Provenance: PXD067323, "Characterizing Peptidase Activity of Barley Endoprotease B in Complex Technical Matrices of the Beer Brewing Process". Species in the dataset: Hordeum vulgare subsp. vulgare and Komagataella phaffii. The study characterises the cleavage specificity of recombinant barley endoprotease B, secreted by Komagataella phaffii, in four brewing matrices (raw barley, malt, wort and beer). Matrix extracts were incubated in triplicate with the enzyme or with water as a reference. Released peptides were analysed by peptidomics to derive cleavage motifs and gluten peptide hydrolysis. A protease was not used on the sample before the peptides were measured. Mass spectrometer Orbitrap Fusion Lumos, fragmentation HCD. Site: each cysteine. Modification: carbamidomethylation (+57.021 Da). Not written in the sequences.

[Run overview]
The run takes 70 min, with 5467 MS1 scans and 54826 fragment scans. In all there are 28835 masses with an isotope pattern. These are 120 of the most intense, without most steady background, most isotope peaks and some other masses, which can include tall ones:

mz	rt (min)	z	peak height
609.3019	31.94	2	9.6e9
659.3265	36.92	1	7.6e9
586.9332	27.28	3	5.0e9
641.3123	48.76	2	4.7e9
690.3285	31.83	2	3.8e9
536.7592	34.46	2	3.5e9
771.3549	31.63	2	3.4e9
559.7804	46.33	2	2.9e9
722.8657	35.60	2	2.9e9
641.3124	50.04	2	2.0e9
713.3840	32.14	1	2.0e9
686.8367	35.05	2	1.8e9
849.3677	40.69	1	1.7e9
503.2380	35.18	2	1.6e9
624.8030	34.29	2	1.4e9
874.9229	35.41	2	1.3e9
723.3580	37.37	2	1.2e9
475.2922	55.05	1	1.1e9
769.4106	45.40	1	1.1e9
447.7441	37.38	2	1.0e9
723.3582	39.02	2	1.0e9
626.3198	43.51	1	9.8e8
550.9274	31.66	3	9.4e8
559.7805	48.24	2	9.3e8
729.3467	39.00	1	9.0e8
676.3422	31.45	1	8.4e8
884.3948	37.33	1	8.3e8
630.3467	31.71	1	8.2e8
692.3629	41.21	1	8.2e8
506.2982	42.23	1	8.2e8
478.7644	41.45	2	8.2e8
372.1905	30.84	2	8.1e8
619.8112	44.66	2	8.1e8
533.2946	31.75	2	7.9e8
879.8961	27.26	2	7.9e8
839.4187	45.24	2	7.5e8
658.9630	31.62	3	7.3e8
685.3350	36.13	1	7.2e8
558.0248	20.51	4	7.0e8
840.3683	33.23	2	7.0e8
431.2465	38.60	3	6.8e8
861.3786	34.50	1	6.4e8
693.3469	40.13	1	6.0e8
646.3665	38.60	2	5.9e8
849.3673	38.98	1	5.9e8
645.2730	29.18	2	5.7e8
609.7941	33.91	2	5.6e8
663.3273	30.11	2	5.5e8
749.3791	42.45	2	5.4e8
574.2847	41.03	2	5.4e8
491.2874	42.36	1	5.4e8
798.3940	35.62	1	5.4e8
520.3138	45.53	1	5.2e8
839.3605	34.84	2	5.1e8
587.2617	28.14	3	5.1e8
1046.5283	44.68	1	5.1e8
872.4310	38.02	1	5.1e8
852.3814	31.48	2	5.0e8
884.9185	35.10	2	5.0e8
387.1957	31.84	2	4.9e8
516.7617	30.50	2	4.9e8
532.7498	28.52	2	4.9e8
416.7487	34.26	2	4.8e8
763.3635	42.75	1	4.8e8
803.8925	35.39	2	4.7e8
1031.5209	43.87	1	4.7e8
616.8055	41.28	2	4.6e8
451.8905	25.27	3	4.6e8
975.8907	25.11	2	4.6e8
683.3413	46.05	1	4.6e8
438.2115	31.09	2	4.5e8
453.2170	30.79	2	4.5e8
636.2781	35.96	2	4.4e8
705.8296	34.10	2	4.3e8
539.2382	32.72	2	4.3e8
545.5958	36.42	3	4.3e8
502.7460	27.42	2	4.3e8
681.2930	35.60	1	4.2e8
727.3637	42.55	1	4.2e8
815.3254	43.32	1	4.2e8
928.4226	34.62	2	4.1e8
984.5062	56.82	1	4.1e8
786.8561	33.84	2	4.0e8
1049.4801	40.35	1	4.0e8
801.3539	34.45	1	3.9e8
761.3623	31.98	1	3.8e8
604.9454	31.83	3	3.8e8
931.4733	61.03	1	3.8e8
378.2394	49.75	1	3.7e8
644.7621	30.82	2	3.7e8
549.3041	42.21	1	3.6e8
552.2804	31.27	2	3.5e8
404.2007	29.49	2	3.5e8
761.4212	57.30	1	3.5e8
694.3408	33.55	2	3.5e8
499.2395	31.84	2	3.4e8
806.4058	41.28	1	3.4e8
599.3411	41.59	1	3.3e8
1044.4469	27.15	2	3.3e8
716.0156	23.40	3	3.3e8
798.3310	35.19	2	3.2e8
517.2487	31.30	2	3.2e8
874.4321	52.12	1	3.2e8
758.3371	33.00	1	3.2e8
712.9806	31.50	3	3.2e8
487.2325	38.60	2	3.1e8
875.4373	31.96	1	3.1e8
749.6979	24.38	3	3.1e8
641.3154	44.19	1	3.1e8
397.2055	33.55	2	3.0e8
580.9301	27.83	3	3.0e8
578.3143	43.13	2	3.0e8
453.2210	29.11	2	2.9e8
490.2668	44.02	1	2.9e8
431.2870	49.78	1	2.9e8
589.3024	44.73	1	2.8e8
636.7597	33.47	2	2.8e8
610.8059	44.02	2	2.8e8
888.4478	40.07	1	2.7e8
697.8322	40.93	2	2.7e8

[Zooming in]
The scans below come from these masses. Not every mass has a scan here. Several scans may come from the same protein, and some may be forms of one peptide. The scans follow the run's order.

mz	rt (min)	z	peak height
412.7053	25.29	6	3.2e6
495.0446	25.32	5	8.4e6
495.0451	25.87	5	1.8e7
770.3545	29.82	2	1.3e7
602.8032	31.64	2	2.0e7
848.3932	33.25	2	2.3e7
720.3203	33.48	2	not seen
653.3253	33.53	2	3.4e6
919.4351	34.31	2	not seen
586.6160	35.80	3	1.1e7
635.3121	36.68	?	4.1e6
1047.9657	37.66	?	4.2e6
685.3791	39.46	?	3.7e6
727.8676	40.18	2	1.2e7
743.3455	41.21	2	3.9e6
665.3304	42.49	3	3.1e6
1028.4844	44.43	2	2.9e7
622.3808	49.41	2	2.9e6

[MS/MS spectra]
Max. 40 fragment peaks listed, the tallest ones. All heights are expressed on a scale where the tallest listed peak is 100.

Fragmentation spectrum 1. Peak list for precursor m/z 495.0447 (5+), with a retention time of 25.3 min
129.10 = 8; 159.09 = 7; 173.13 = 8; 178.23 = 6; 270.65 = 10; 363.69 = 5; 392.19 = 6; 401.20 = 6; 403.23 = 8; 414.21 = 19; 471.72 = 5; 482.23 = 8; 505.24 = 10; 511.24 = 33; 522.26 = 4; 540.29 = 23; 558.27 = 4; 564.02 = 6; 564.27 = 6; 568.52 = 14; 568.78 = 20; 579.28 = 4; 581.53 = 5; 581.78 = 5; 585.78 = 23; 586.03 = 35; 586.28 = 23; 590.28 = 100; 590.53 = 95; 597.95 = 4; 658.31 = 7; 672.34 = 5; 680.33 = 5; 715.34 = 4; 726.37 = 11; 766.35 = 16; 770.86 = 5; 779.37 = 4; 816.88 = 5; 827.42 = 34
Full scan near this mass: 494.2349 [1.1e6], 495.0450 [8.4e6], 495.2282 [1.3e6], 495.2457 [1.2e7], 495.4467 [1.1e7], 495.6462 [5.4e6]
Proposed peptides:
- ISGERNKEQEEKTDTWHRVE (strong, 90%)
From: SHSP domain-containing protein (LOC123449063, A0A8I6XJ30, Hordeum vulgare)
Ions assigned: 159.09 (imm W) | 173.13 (a2+) | 270.65 (y4++) | 363.69 (y5++) | 403.23 (y3+) | 414.21 (y6++) | 471.72 (y7++) | 540.29 (y4+) | 586.28 (b10++) | 715.34 (y11++) | 726.37 (y5+) | 770.86 (y12-NH3++) | 779.37 (y12++) | 827.42 (y6+)

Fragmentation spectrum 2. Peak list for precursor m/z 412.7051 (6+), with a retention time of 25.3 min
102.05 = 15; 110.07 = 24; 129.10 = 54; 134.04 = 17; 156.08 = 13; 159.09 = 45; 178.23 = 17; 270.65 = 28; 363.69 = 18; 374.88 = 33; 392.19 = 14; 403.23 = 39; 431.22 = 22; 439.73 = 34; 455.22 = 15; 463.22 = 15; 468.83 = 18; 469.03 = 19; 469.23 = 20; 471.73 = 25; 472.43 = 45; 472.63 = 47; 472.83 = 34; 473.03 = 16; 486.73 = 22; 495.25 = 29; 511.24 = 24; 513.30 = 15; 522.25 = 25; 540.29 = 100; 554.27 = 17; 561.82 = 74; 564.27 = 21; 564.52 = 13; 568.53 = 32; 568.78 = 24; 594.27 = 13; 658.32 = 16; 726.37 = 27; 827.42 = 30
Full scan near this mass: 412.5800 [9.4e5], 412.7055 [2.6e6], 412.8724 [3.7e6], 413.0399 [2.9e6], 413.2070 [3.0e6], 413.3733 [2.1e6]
The same neutral mass as scan 1, in a different charge state and at about the same time. The peaks in common include scan 1's y3+, y4+, y4++, y5+, y5++, y6+ and y7++.
Proposed peptides:
- ISGERNKEQEEKTDTWHRVE (strong, 90%)
From: SHSP domain-containing protein (LOC123449063, A0A8I6XJ30, Hordeum vulgare)
Ions assigned: 102.05 (imm E) | 110.07 (imm H) | 159.09 (imm W) | 270.65 (y4++) | 363.69 (y5++) | 403.23 (y3+) | 471.73 (y7++) | 522.25 (y8++) | 540.29 (y4+) | 726.37 (y5+) | 827.42 (y6+)

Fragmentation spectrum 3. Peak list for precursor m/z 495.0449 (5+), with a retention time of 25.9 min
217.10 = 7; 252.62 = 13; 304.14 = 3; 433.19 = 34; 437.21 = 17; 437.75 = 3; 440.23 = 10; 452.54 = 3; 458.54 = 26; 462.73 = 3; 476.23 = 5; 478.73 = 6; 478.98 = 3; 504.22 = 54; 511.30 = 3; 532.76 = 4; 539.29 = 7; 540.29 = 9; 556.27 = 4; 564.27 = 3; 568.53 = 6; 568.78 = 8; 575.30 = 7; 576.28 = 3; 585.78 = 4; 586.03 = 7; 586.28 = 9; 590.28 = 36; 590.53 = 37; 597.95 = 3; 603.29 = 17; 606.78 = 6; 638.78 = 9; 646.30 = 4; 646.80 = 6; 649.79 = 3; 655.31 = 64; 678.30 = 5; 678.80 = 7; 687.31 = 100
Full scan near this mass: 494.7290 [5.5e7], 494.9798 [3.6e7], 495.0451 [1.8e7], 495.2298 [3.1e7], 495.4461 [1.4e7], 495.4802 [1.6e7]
Proposed peptides:
- ISGERNKEQEEKTDTWHRVE (weak, 60%)
From: SHSP domain-containing protein (LOC123449063, A0A8I6XJ30, Hordeum vulgare), if the peptide is right
Ions assigned: 462.73 (y7-H2O++) | 540.29 (y4+) | 586.28 (b10++)

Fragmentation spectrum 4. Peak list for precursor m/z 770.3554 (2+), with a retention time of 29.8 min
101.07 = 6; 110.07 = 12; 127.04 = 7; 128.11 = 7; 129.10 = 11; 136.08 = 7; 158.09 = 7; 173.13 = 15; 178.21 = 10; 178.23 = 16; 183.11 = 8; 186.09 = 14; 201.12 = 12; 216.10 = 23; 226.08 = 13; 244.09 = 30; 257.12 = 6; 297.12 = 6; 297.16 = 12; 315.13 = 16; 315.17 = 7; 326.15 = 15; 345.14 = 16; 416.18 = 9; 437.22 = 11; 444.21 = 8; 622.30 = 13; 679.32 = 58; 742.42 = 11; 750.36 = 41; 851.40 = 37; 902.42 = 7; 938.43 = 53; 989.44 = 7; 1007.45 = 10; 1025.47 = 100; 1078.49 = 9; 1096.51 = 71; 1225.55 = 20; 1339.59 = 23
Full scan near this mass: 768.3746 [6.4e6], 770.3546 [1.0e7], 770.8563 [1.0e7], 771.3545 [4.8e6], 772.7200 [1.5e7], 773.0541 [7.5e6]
Proposed peptides:
- VTNEASSTAGGQRFD (very strong, 99%)
From: Predicted protein (LOC123432479, F2D465, Hordeum vulgare)
Ions assigned: 101.07 (imm Q) | 158.09 (int GQ-CO) | 173.13 (a2+) | 183.11 (b2-H2O+) | 186.09 (int GQ) | 201.12 (b2+) | 216.10 (int TN) | 226.08 (int NE-H2O) | 244.09 (int NE) | 297.12 (int NEA-H2O) | 297.16 (b3-H2O+) | 315.13 (int NEA) | 315.17 (b3+) | 345.14 (int TNE) | 416.18 (int TNEA) | 437.22 (y3+) | 444.21 (b4+) | 622.30 (y5+) | 679.32 (y6+) | 750.36 (y7+) | 851.40 (y8+) | 938.43 (y9+) | 1007.45 (y10-H2O+) | 1025.47 (y10+) | 1078.49 (y11-H2O+) | 1096.51 (y11+) | 1225.55 (y12+) | 1339.59 (y13+)

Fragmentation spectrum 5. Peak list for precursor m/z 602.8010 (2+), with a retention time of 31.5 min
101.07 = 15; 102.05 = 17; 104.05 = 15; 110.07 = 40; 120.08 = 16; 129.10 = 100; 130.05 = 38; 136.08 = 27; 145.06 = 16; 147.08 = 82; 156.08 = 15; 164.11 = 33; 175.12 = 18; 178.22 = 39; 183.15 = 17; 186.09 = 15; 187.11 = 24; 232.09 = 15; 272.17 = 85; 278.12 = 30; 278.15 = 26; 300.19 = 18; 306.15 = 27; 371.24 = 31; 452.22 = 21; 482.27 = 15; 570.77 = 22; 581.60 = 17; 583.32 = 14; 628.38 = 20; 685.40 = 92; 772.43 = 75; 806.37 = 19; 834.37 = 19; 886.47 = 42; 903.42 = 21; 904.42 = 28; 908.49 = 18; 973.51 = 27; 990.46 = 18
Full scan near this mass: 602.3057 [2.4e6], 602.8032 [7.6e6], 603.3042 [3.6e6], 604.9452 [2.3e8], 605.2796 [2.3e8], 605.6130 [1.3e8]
Proposed peptides:
- SGSSNSGGSLVPR (very strong, 99%)
From: SHSP domain-containing protein (LOC123449063, A0A8I6XJ30, Hordeum vulgare)
Ions assigned: 145.06 (b2+) | 175.12 (y1+) | 232.09 (b3+) | 272.17 (y2+) | 300.19 (int SLV) | 371.24 (y3+) | 628.38 (y6+) | 685.40 (y7+) | 772.43 (y8+) | 886.47 (y9+) | 973.51 (y10+)

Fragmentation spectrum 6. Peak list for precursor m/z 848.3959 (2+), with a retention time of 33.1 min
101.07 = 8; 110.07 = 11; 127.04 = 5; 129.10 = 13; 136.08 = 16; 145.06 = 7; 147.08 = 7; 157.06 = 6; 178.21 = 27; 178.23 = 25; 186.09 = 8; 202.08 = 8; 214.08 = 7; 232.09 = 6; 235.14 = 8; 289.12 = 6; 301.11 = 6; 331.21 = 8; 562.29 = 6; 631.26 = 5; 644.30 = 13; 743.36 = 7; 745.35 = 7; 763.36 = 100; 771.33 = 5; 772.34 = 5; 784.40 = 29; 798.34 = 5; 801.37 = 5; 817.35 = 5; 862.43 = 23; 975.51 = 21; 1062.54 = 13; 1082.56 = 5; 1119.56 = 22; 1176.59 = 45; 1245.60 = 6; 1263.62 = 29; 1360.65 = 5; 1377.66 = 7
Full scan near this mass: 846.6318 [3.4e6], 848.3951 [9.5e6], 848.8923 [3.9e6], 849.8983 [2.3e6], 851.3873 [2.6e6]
Relative to scan 5, this peptide measures about 491.19 Da heavier. Shared peaks include that scan's b2+ and b3+. Shifted by that mass: scan 5's y2+ to 763.36 (y7+ here), y3+ to 862.43 (y8+ here), y6+ to 1119.56 (y11+ here), y7+ to 1176.59 (y12+ here), y8+ to 1263.62 (y13+ here).
Proposed peptides:
- SGSSNSGGSLVPRTSSDT (very strong, 99%)
From: SHSP domain-containing protein (LOC123449063, A0A8I6XJ30, Hordeum vulgare)
Ions assigned: 145.06 (b2+) | 202.08 (int SN) | 214.08 (b3-H2O+) | 232.09 (b3+) | 289.12 (int SSN) | 301.11 (b4-H2O+) | 644.30 (int PRTSSD) | 745.35 (y7-H2O+) | 763.36 (y7+) | 862.43 (y8+) | 975.51 (y9+) | 1062.54 (y10+) | 1119.56 (y11+) | 1176.59 (y12+) | 1245.60 (y13-H2O+) | 1263.62 (y13+) | 1377.66 (y14+)

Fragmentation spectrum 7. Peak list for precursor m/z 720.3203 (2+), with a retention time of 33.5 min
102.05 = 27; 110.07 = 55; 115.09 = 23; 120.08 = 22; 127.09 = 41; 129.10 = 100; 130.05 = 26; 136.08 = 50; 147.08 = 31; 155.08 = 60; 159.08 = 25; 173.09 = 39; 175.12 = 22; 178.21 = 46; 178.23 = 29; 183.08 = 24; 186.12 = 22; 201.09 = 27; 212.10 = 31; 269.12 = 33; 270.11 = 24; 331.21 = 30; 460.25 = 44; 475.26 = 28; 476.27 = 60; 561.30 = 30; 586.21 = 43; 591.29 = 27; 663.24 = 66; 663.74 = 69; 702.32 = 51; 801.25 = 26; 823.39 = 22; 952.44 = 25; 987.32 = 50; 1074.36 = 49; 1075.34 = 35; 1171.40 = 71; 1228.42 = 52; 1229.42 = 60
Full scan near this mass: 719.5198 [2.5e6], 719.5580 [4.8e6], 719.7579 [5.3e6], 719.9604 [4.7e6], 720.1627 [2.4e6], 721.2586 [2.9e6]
Proposed peptides:
- EASAEEDFTGKAGQ (strong, 90%)
From: Cytosol aminopeptidase domain-containing protein (LOC123401610, A0A8I6YYK6, Hordeum vulgare)
Ions assigned: 102.05 (a1+) | 120.08 (imm F) | 130.05 (y1-NH3+) | 147.08 (y1+) | 173.09 (a2+) | 183.08 (b2-H2O+) | 201.09 (b2+) | 270.11 (b3-H2O+) | 460.25 (y5+) | 561.30 (y6+) | 823.39 (y8+) | 952.44 (y9+)

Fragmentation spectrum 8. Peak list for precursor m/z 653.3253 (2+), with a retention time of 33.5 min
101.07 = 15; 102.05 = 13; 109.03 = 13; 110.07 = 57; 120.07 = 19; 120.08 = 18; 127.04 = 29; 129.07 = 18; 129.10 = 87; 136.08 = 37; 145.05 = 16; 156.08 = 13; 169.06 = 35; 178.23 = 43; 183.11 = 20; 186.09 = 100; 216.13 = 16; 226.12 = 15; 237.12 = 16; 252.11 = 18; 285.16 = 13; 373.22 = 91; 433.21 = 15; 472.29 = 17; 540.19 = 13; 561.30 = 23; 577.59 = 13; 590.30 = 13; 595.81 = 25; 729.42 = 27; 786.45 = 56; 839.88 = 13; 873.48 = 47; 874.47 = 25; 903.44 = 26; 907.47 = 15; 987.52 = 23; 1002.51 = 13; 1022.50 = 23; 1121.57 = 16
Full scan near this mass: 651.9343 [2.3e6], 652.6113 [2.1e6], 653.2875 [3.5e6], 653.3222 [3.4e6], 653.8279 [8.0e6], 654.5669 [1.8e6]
Relative to scan 5, the neutral mass is about 101.05 Da heavier. Moved by the same mass: scan 5's y2+ to 373.22 (y3+ here), y3+ to 472.29 (y4+ here), y6+ to 729.42 (y7+ here), y7+ to 786.45 (y8+ here), y8+ to 873.48 (y9+ here).
Proposed peptides:
- SGSSNSGGSLVPRT (very strong, 99%)
From: SHSP domain-containing protein (LOC123449063, A0A8I6XJ30, Hordeum vulgare)
Ions assigned: 102.05 (y1-H2O+) | 120.07 (y1+) | 373.22 (y3+) | 472.29 (y4+) | 729.42 (y7+) | 786.45 (y8+) | 873.48 (y9+) | 987.52 (y10+)

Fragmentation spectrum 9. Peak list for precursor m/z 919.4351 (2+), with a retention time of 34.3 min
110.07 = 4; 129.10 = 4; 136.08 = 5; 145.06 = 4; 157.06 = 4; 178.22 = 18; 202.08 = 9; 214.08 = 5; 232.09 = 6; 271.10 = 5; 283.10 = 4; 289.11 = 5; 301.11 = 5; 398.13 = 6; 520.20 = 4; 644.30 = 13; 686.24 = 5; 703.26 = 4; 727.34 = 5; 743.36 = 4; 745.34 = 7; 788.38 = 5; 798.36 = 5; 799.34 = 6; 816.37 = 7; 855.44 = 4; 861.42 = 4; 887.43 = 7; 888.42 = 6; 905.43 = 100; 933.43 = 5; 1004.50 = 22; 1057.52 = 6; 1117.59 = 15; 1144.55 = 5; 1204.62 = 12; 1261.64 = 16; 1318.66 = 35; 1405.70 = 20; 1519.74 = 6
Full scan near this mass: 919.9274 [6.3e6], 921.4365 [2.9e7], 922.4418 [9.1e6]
Compared with scan 6, this peptide measures about 142.08 Da heavier. The peaks in common include scan 6's b2+ and b3+. Moved by the same mass: that scan's y7+ to 905.43 (y9+ here), y8+ to 1004.50 (y10+ here), y9+ to 1117.59 (y11+ here), y10+ to 1204.62 (y12+ here), y11+ to 1261.64 (y13+ here).
Proposed peptides:
- SGSSNSGGSLVPRTSSDTAA (very strong, 99%)
From: SHSP domain-containing protein (LOC123449063, A0A8I6XJ30, Hordeum vulgare)
Ions assigned: 145.06 (b2+) | 202.08 (int SN) | 214.08 (b3-H2O+) | 232.09 (b3+) | 271.10 (int SSN-H2O) | 289.11 (int SSN) | 301.11 (b4-H2O+) | 520.20 (b6+) | 644.30 (int PRTSSD) | 703.26 (b9-H2O+) | 887.43 (y9-H2O+) | 888.42 (y9-NH3+) | 905.43 (y9+) | 933.43 (b11+) | 1004.50 (y10+) | 1117.59 (y11+) | 1204.62 (y12+) | 1261.64 (y13+) | 1318.66 (y14+) | 1405.70 (y15+) | 1519.74 (y16+)

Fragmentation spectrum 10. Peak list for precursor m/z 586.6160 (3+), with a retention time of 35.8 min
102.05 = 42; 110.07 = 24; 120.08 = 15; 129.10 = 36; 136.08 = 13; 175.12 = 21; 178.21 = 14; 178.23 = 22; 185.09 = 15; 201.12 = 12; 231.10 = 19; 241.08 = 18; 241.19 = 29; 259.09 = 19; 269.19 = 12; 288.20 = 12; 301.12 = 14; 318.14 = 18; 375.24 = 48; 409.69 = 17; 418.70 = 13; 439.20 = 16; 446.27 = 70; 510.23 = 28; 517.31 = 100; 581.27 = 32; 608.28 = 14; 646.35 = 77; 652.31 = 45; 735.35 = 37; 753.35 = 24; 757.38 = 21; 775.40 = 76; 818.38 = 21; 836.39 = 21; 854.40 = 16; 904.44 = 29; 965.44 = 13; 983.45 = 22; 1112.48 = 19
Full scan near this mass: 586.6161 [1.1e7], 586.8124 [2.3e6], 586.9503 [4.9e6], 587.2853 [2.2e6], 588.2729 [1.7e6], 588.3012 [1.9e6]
Proposed peptides:
- TAEHAAATTEEEAASLR (very strong, 99%)
From: VIP1 protein (LOC123444205, A0A8I6WSV9, Hordeum vulgare)
Ions assigned: 102.05 (imm E) | 110.07 (imm H) | 175.12 (y1+) | 201.12 (int SL) | 231.10 (int TE) | 241.08 (int EE-H2O) | 259.09 (int EE) | 288.20 (y2+) | 375.24 (y3+) | 418.70 (b9-H2O++) | 439.20 (b4+) | 446.27 (y4+) | 510.23 (b5+) | 517.31 (y5+) | 581.27 (b6+) | 646.35 (y6+) | 652.31 (b7+) | 735.35 (b8-H2O+) | 753.35 (b8+) | 757.38 (y7-H2O+) | 775.40 (y7+) | 836.39 (b9-H2O+) | 854.40 (b9+) | 904.44 (y8+) | 965.44 (b10-H2O+) | 983.45 (b10+) | 1112.48 (b11+)

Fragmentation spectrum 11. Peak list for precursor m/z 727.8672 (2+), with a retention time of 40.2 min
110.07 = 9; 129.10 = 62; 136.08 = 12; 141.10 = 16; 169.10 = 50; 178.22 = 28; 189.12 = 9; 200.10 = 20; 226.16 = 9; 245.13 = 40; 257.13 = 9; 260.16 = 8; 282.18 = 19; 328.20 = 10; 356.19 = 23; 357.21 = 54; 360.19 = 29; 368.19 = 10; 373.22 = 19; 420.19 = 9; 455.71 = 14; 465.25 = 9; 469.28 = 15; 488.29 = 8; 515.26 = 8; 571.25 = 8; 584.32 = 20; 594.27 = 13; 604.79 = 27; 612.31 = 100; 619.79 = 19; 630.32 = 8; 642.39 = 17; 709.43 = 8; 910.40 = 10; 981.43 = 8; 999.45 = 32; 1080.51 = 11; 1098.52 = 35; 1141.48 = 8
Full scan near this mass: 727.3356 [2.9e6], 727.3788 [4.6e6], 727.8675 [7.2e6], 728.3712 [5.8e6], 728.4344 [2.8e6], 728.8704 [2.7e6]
Proposed peptides:
- GHTSASASASAAVPALG (strong, 90%)
From: Cytosol aminopeptidase domain-containing protein (LOC123401610, A0A8I6YYK6, Hordeum vulgare)
Ions assigned: 110.07 (imm H) | 189.12 (y2+) | 260.16 (y3+) | 282.18 (int PAL) | 357.21 (y4+) | 420.19 (b10-H2O++) | 455.71 (b11-H2O++) | 910.40 (b11-H2O+) | 981.43 (b12-H2O+) | 999.45 (b12+) | 1080.51 (b13-H2O+) | 1098.52 (b13+)

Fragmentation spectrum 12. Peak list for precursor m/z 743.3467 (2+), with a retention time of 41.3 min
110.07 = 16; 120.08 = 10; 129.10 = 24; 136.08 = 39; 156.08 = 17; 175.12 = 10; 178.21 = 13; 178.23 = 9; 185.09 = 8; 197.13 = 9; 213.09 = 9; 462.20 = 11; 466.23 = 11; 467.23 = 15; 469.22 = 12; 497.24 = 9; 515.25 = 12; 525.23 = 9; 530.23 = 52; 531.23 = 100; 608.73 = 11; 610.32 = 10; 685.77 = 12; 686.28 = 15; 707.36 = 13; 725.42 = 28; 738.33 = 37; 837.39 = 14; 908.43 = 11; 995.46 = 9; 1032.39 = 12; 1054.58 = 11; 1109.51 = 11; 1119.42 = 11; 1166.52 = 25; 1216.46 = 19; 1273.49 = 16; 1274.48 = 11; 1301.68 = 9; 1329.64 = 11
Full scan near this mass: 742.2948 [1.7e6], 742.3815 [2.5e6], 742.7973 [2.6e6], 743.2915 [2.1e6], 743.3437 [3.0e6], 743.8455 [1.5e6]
Proposed peptides:
- GVYGGGSAVGPDYMR (very strong, 99%)
From: Oleosin (LOC123396135, F2E8X4, Hordeum vulgare)
Ions assigned: 129.10 (a2+) | 136.08 (imm Y) | 175.12 (y1+) | 469.22 (y3+) | 738.33 (y6+) | 837.39 (y7+) | 908.43 (y8+) | 995.46 (y9+) | 1109.51 (y11+) | 1166.52 (y12+)

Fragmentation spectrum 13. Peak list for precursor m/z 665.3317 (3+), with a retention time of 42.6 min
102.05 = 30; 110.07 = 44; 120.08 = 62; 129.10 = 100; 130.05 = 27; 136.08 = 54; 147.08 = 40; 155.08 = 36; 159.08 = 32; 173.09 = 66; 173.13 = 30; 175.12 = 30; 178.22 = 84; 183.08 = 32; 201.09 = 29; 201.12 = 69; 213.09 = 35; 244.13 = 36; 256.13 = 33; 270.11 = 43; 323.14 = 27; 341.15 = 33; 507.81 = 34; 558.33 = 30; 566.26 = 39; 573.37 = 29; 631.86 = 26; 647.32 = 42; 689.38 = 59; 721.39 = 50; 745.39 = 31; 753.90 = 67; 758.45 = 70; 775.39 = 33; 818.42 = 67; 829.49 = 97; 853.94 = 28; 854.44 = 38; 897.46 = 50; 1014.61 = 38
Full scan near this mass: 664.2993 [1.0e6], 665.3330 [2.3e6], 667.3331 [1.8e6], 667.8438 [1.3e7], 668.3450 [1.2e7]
Proposed peptides:
- EASAEEDFTGKAGQSVVLR (very strong, 99%)
From: Cytosol aminopeptidase domain-containing protein (LOC123401610, A0A8I6YYK6, Hordeum vulgare)
Ions assigned: 102.05 (a1+) | 120.08 (imm F) | 159.08 (int AS) | 173.09 (a2+) | 175.12 (y1+) | 183.08 (b2-H2O+) | 201.09 (b2+) | 270.11 (b3-H2O+) | 341.15 (b4-H2O+) | 507.81 (y10++) | 558.33 (y11++) | 573.37 (y5+) | 631.86 (y12++) | 689.38 (y13++) | 745.39 (y14-NH3++) | 753.90 (y14++) | 758.45 (y7+) | 818.42 (y15++) | 829.49 (y8+) | 853.94 (y16++) | 854.44 (y16++ M+1) | 897.46 (y17++) | 1014.61 (y10+)

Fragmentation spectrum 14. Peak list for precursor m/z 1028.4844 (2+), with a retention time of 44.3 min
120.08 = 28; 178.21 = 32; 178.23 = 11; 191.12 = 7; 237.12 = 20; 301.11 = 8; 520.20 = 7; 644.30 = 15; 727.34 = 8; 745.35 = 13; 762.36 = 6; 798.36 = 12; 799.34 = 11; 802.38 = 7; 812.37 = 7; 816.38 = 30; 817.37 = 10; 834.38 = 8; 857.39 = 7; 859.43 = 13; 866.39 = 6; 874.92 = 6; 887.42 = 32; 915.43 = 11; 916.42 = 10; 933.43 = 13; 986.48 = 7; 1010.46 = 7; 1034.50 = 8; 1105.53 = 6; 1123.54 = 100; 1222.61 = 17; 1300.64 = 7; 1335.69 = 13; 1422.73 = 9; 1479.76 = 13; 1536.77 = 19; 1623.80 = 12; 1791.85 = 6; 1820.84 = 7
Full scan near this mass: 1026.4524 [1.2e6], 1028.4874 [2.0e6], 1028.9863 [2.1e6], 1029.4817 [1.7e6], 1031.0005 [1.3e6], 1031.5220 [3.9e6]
Against scan 9, this peptide measures about 218.10 Da heavier. Shared peaks include that scan's b6+ and b11+. Moved by the same mass: scan 9's y9+ to 1123.54 (y11+ here), y10+ to 1222.61 (y12+ here), y11+ to 1335.69 (y13+ here), y12+ to 1422.73 (y14+ here), y13+ to 1479.76 (y15+ here).
Proposed peptides:
- SGSSNSGGSLVPRTSSDTAAFA (strong, 90%)
From: SHSP domain-containing protein (LOC123449063, A0A8I6XJ30, Hordeum vulgare)
Ions assigned: 120.08 (imm F) | 237.12 (y2+) | 301.11 (b4-H2O+) | 520.20 (b6+) | 644.30 (int PRTSSD) | 834.38 (b10+) | 866.39 (b19-NH3++) | 874.92 (b19++) | 915.43 (b11-H2O+) | 916.42 (b11-NH3+) | 933.43 (b11+) | 1105.53 (y11-H2O+) | 1123.54 (y11+) | 1222.61 (y12+) | 1335.69 (y13+) | 1422.73 (y14+) | 1479.76 (y15+) | 1536.77 (y16+) | 1623.80 (y17+)

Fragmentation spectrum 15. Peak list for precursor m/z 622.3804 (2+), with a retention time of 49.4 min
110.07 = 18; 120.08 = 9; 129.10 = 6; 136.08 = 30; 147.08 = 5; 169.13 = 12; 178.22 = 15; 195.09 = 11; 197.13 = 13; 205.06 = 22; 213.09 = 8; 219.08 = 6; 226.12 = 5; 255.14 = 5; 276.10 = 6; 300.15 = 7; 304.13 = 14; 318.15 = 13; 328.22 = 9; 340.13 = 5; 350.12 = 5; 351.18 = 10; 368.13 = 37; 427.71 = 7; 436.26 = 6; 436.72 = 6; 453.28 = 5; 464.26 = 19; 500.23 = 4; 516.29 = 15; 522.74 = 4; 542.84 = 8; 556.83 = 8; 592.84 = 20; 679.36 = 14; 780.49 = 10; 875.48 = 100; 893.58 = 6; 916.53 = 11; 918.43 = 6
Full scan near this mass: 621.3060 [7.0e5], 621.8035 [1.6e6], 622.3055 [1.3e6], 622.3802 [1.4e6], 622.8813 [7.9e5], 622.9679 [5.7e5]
Proposed peptides:
- HGGVIPKINPVL (strong, 90%)
From: Histone H2A (A0A8I6XLD0, Hordeum vulgare)
Ions assigned: 110.07 (imm H) | 195.09 (b2+) | 328.22 (y3+) | 351.18 (b4+) | 464.26 (b5+) | 556.83 (b11++) | 780.49 (y7+) | 893.58 (y8+) | 916.53 (b9+)

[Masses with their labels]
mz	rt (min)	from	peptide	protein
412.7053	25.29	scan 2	ISGERNKEQEEKTDTWHRVE	SHSP domain-containing protein (A0A8I6XJ30)
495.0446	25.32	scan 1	ISGERNKEQEEKTDTWHRVE	SHSP domain-containing protein (A0A8I6XJ30)
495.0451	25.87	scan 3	ISGERNKEQEEKTDTWHRVE (uncertain)	SHSP domain-containing protein (A0A8I6XJ30), if the peptide is right
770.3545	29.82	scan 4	VTNEASSTAGGQRFD	Predicted protein (F2D465)
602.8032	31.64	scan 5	SGSSNSGGSLVPR	SHSP domain-containing protein (A0A8I6XJ30)
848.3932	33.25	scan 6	SGSSNSGGSLVPRTSSDT	SHSP domain-containing protein (A0A8I6XJ30)
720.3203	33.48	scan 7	EASAEEDFTGKAGQ	Cytosol aminopeptidase domain-containing protein (A0A8I6YYK6)
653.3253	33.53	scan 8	SGSSNSGGSLVPRT	SHSP domain-containing protein (A0A8I6XJ30)
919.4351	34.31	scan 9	SGSSNSGGSLVPRTSSDTAA	SHSP domain-containing protein (A0A8I6XJ30)
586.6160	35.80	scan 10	TAEHAAATTEEEAASLR	VIP1 protein (A0A8I6WSV9)
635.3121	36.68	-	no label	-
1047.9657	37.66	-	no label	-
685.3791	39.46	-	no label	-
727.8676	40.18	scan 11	GHTSASASASAAVPALG	Cytosol aminopeptidase domain-containing protein (A0A8I6YYK6)
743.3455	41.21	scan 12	GVYGGGSAVGPDYMR	Oleosin (F2E8X4)
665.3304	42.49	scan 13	EASAEEDFTGKAGQSVVLR	Cytosol aminopeptidase domain-containing protein (A0A8I6YYK6)
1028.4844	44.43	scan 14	SGSSNSGGSLVPRTSSDTAAFA	SHSP domain-containing protein (A0A8I6XJ30)
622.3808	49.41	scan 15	HGGVIPKINPVL	Histone H2A (A0A8I6XLD0)

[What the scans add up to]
- Scans 1, 2, 5, 6, 8, 9 and 14: 6 peptides of SHSP domain-containing protein (LOC123449063, A0A8I6XJ30, Hordeum vulgare). These scans cover residues 28-49 and 88-107 of its 158 residues. Scan 3 may belong here too.
- Scans 7, 11 and 13: 3 peptides of Cytosol aminopeptidase domain-containing protein (LOC123401610, A0A8I6YYK6, Hordeum vulgare). These scans cover residues 67-83 and 147-165 of its 603 residues.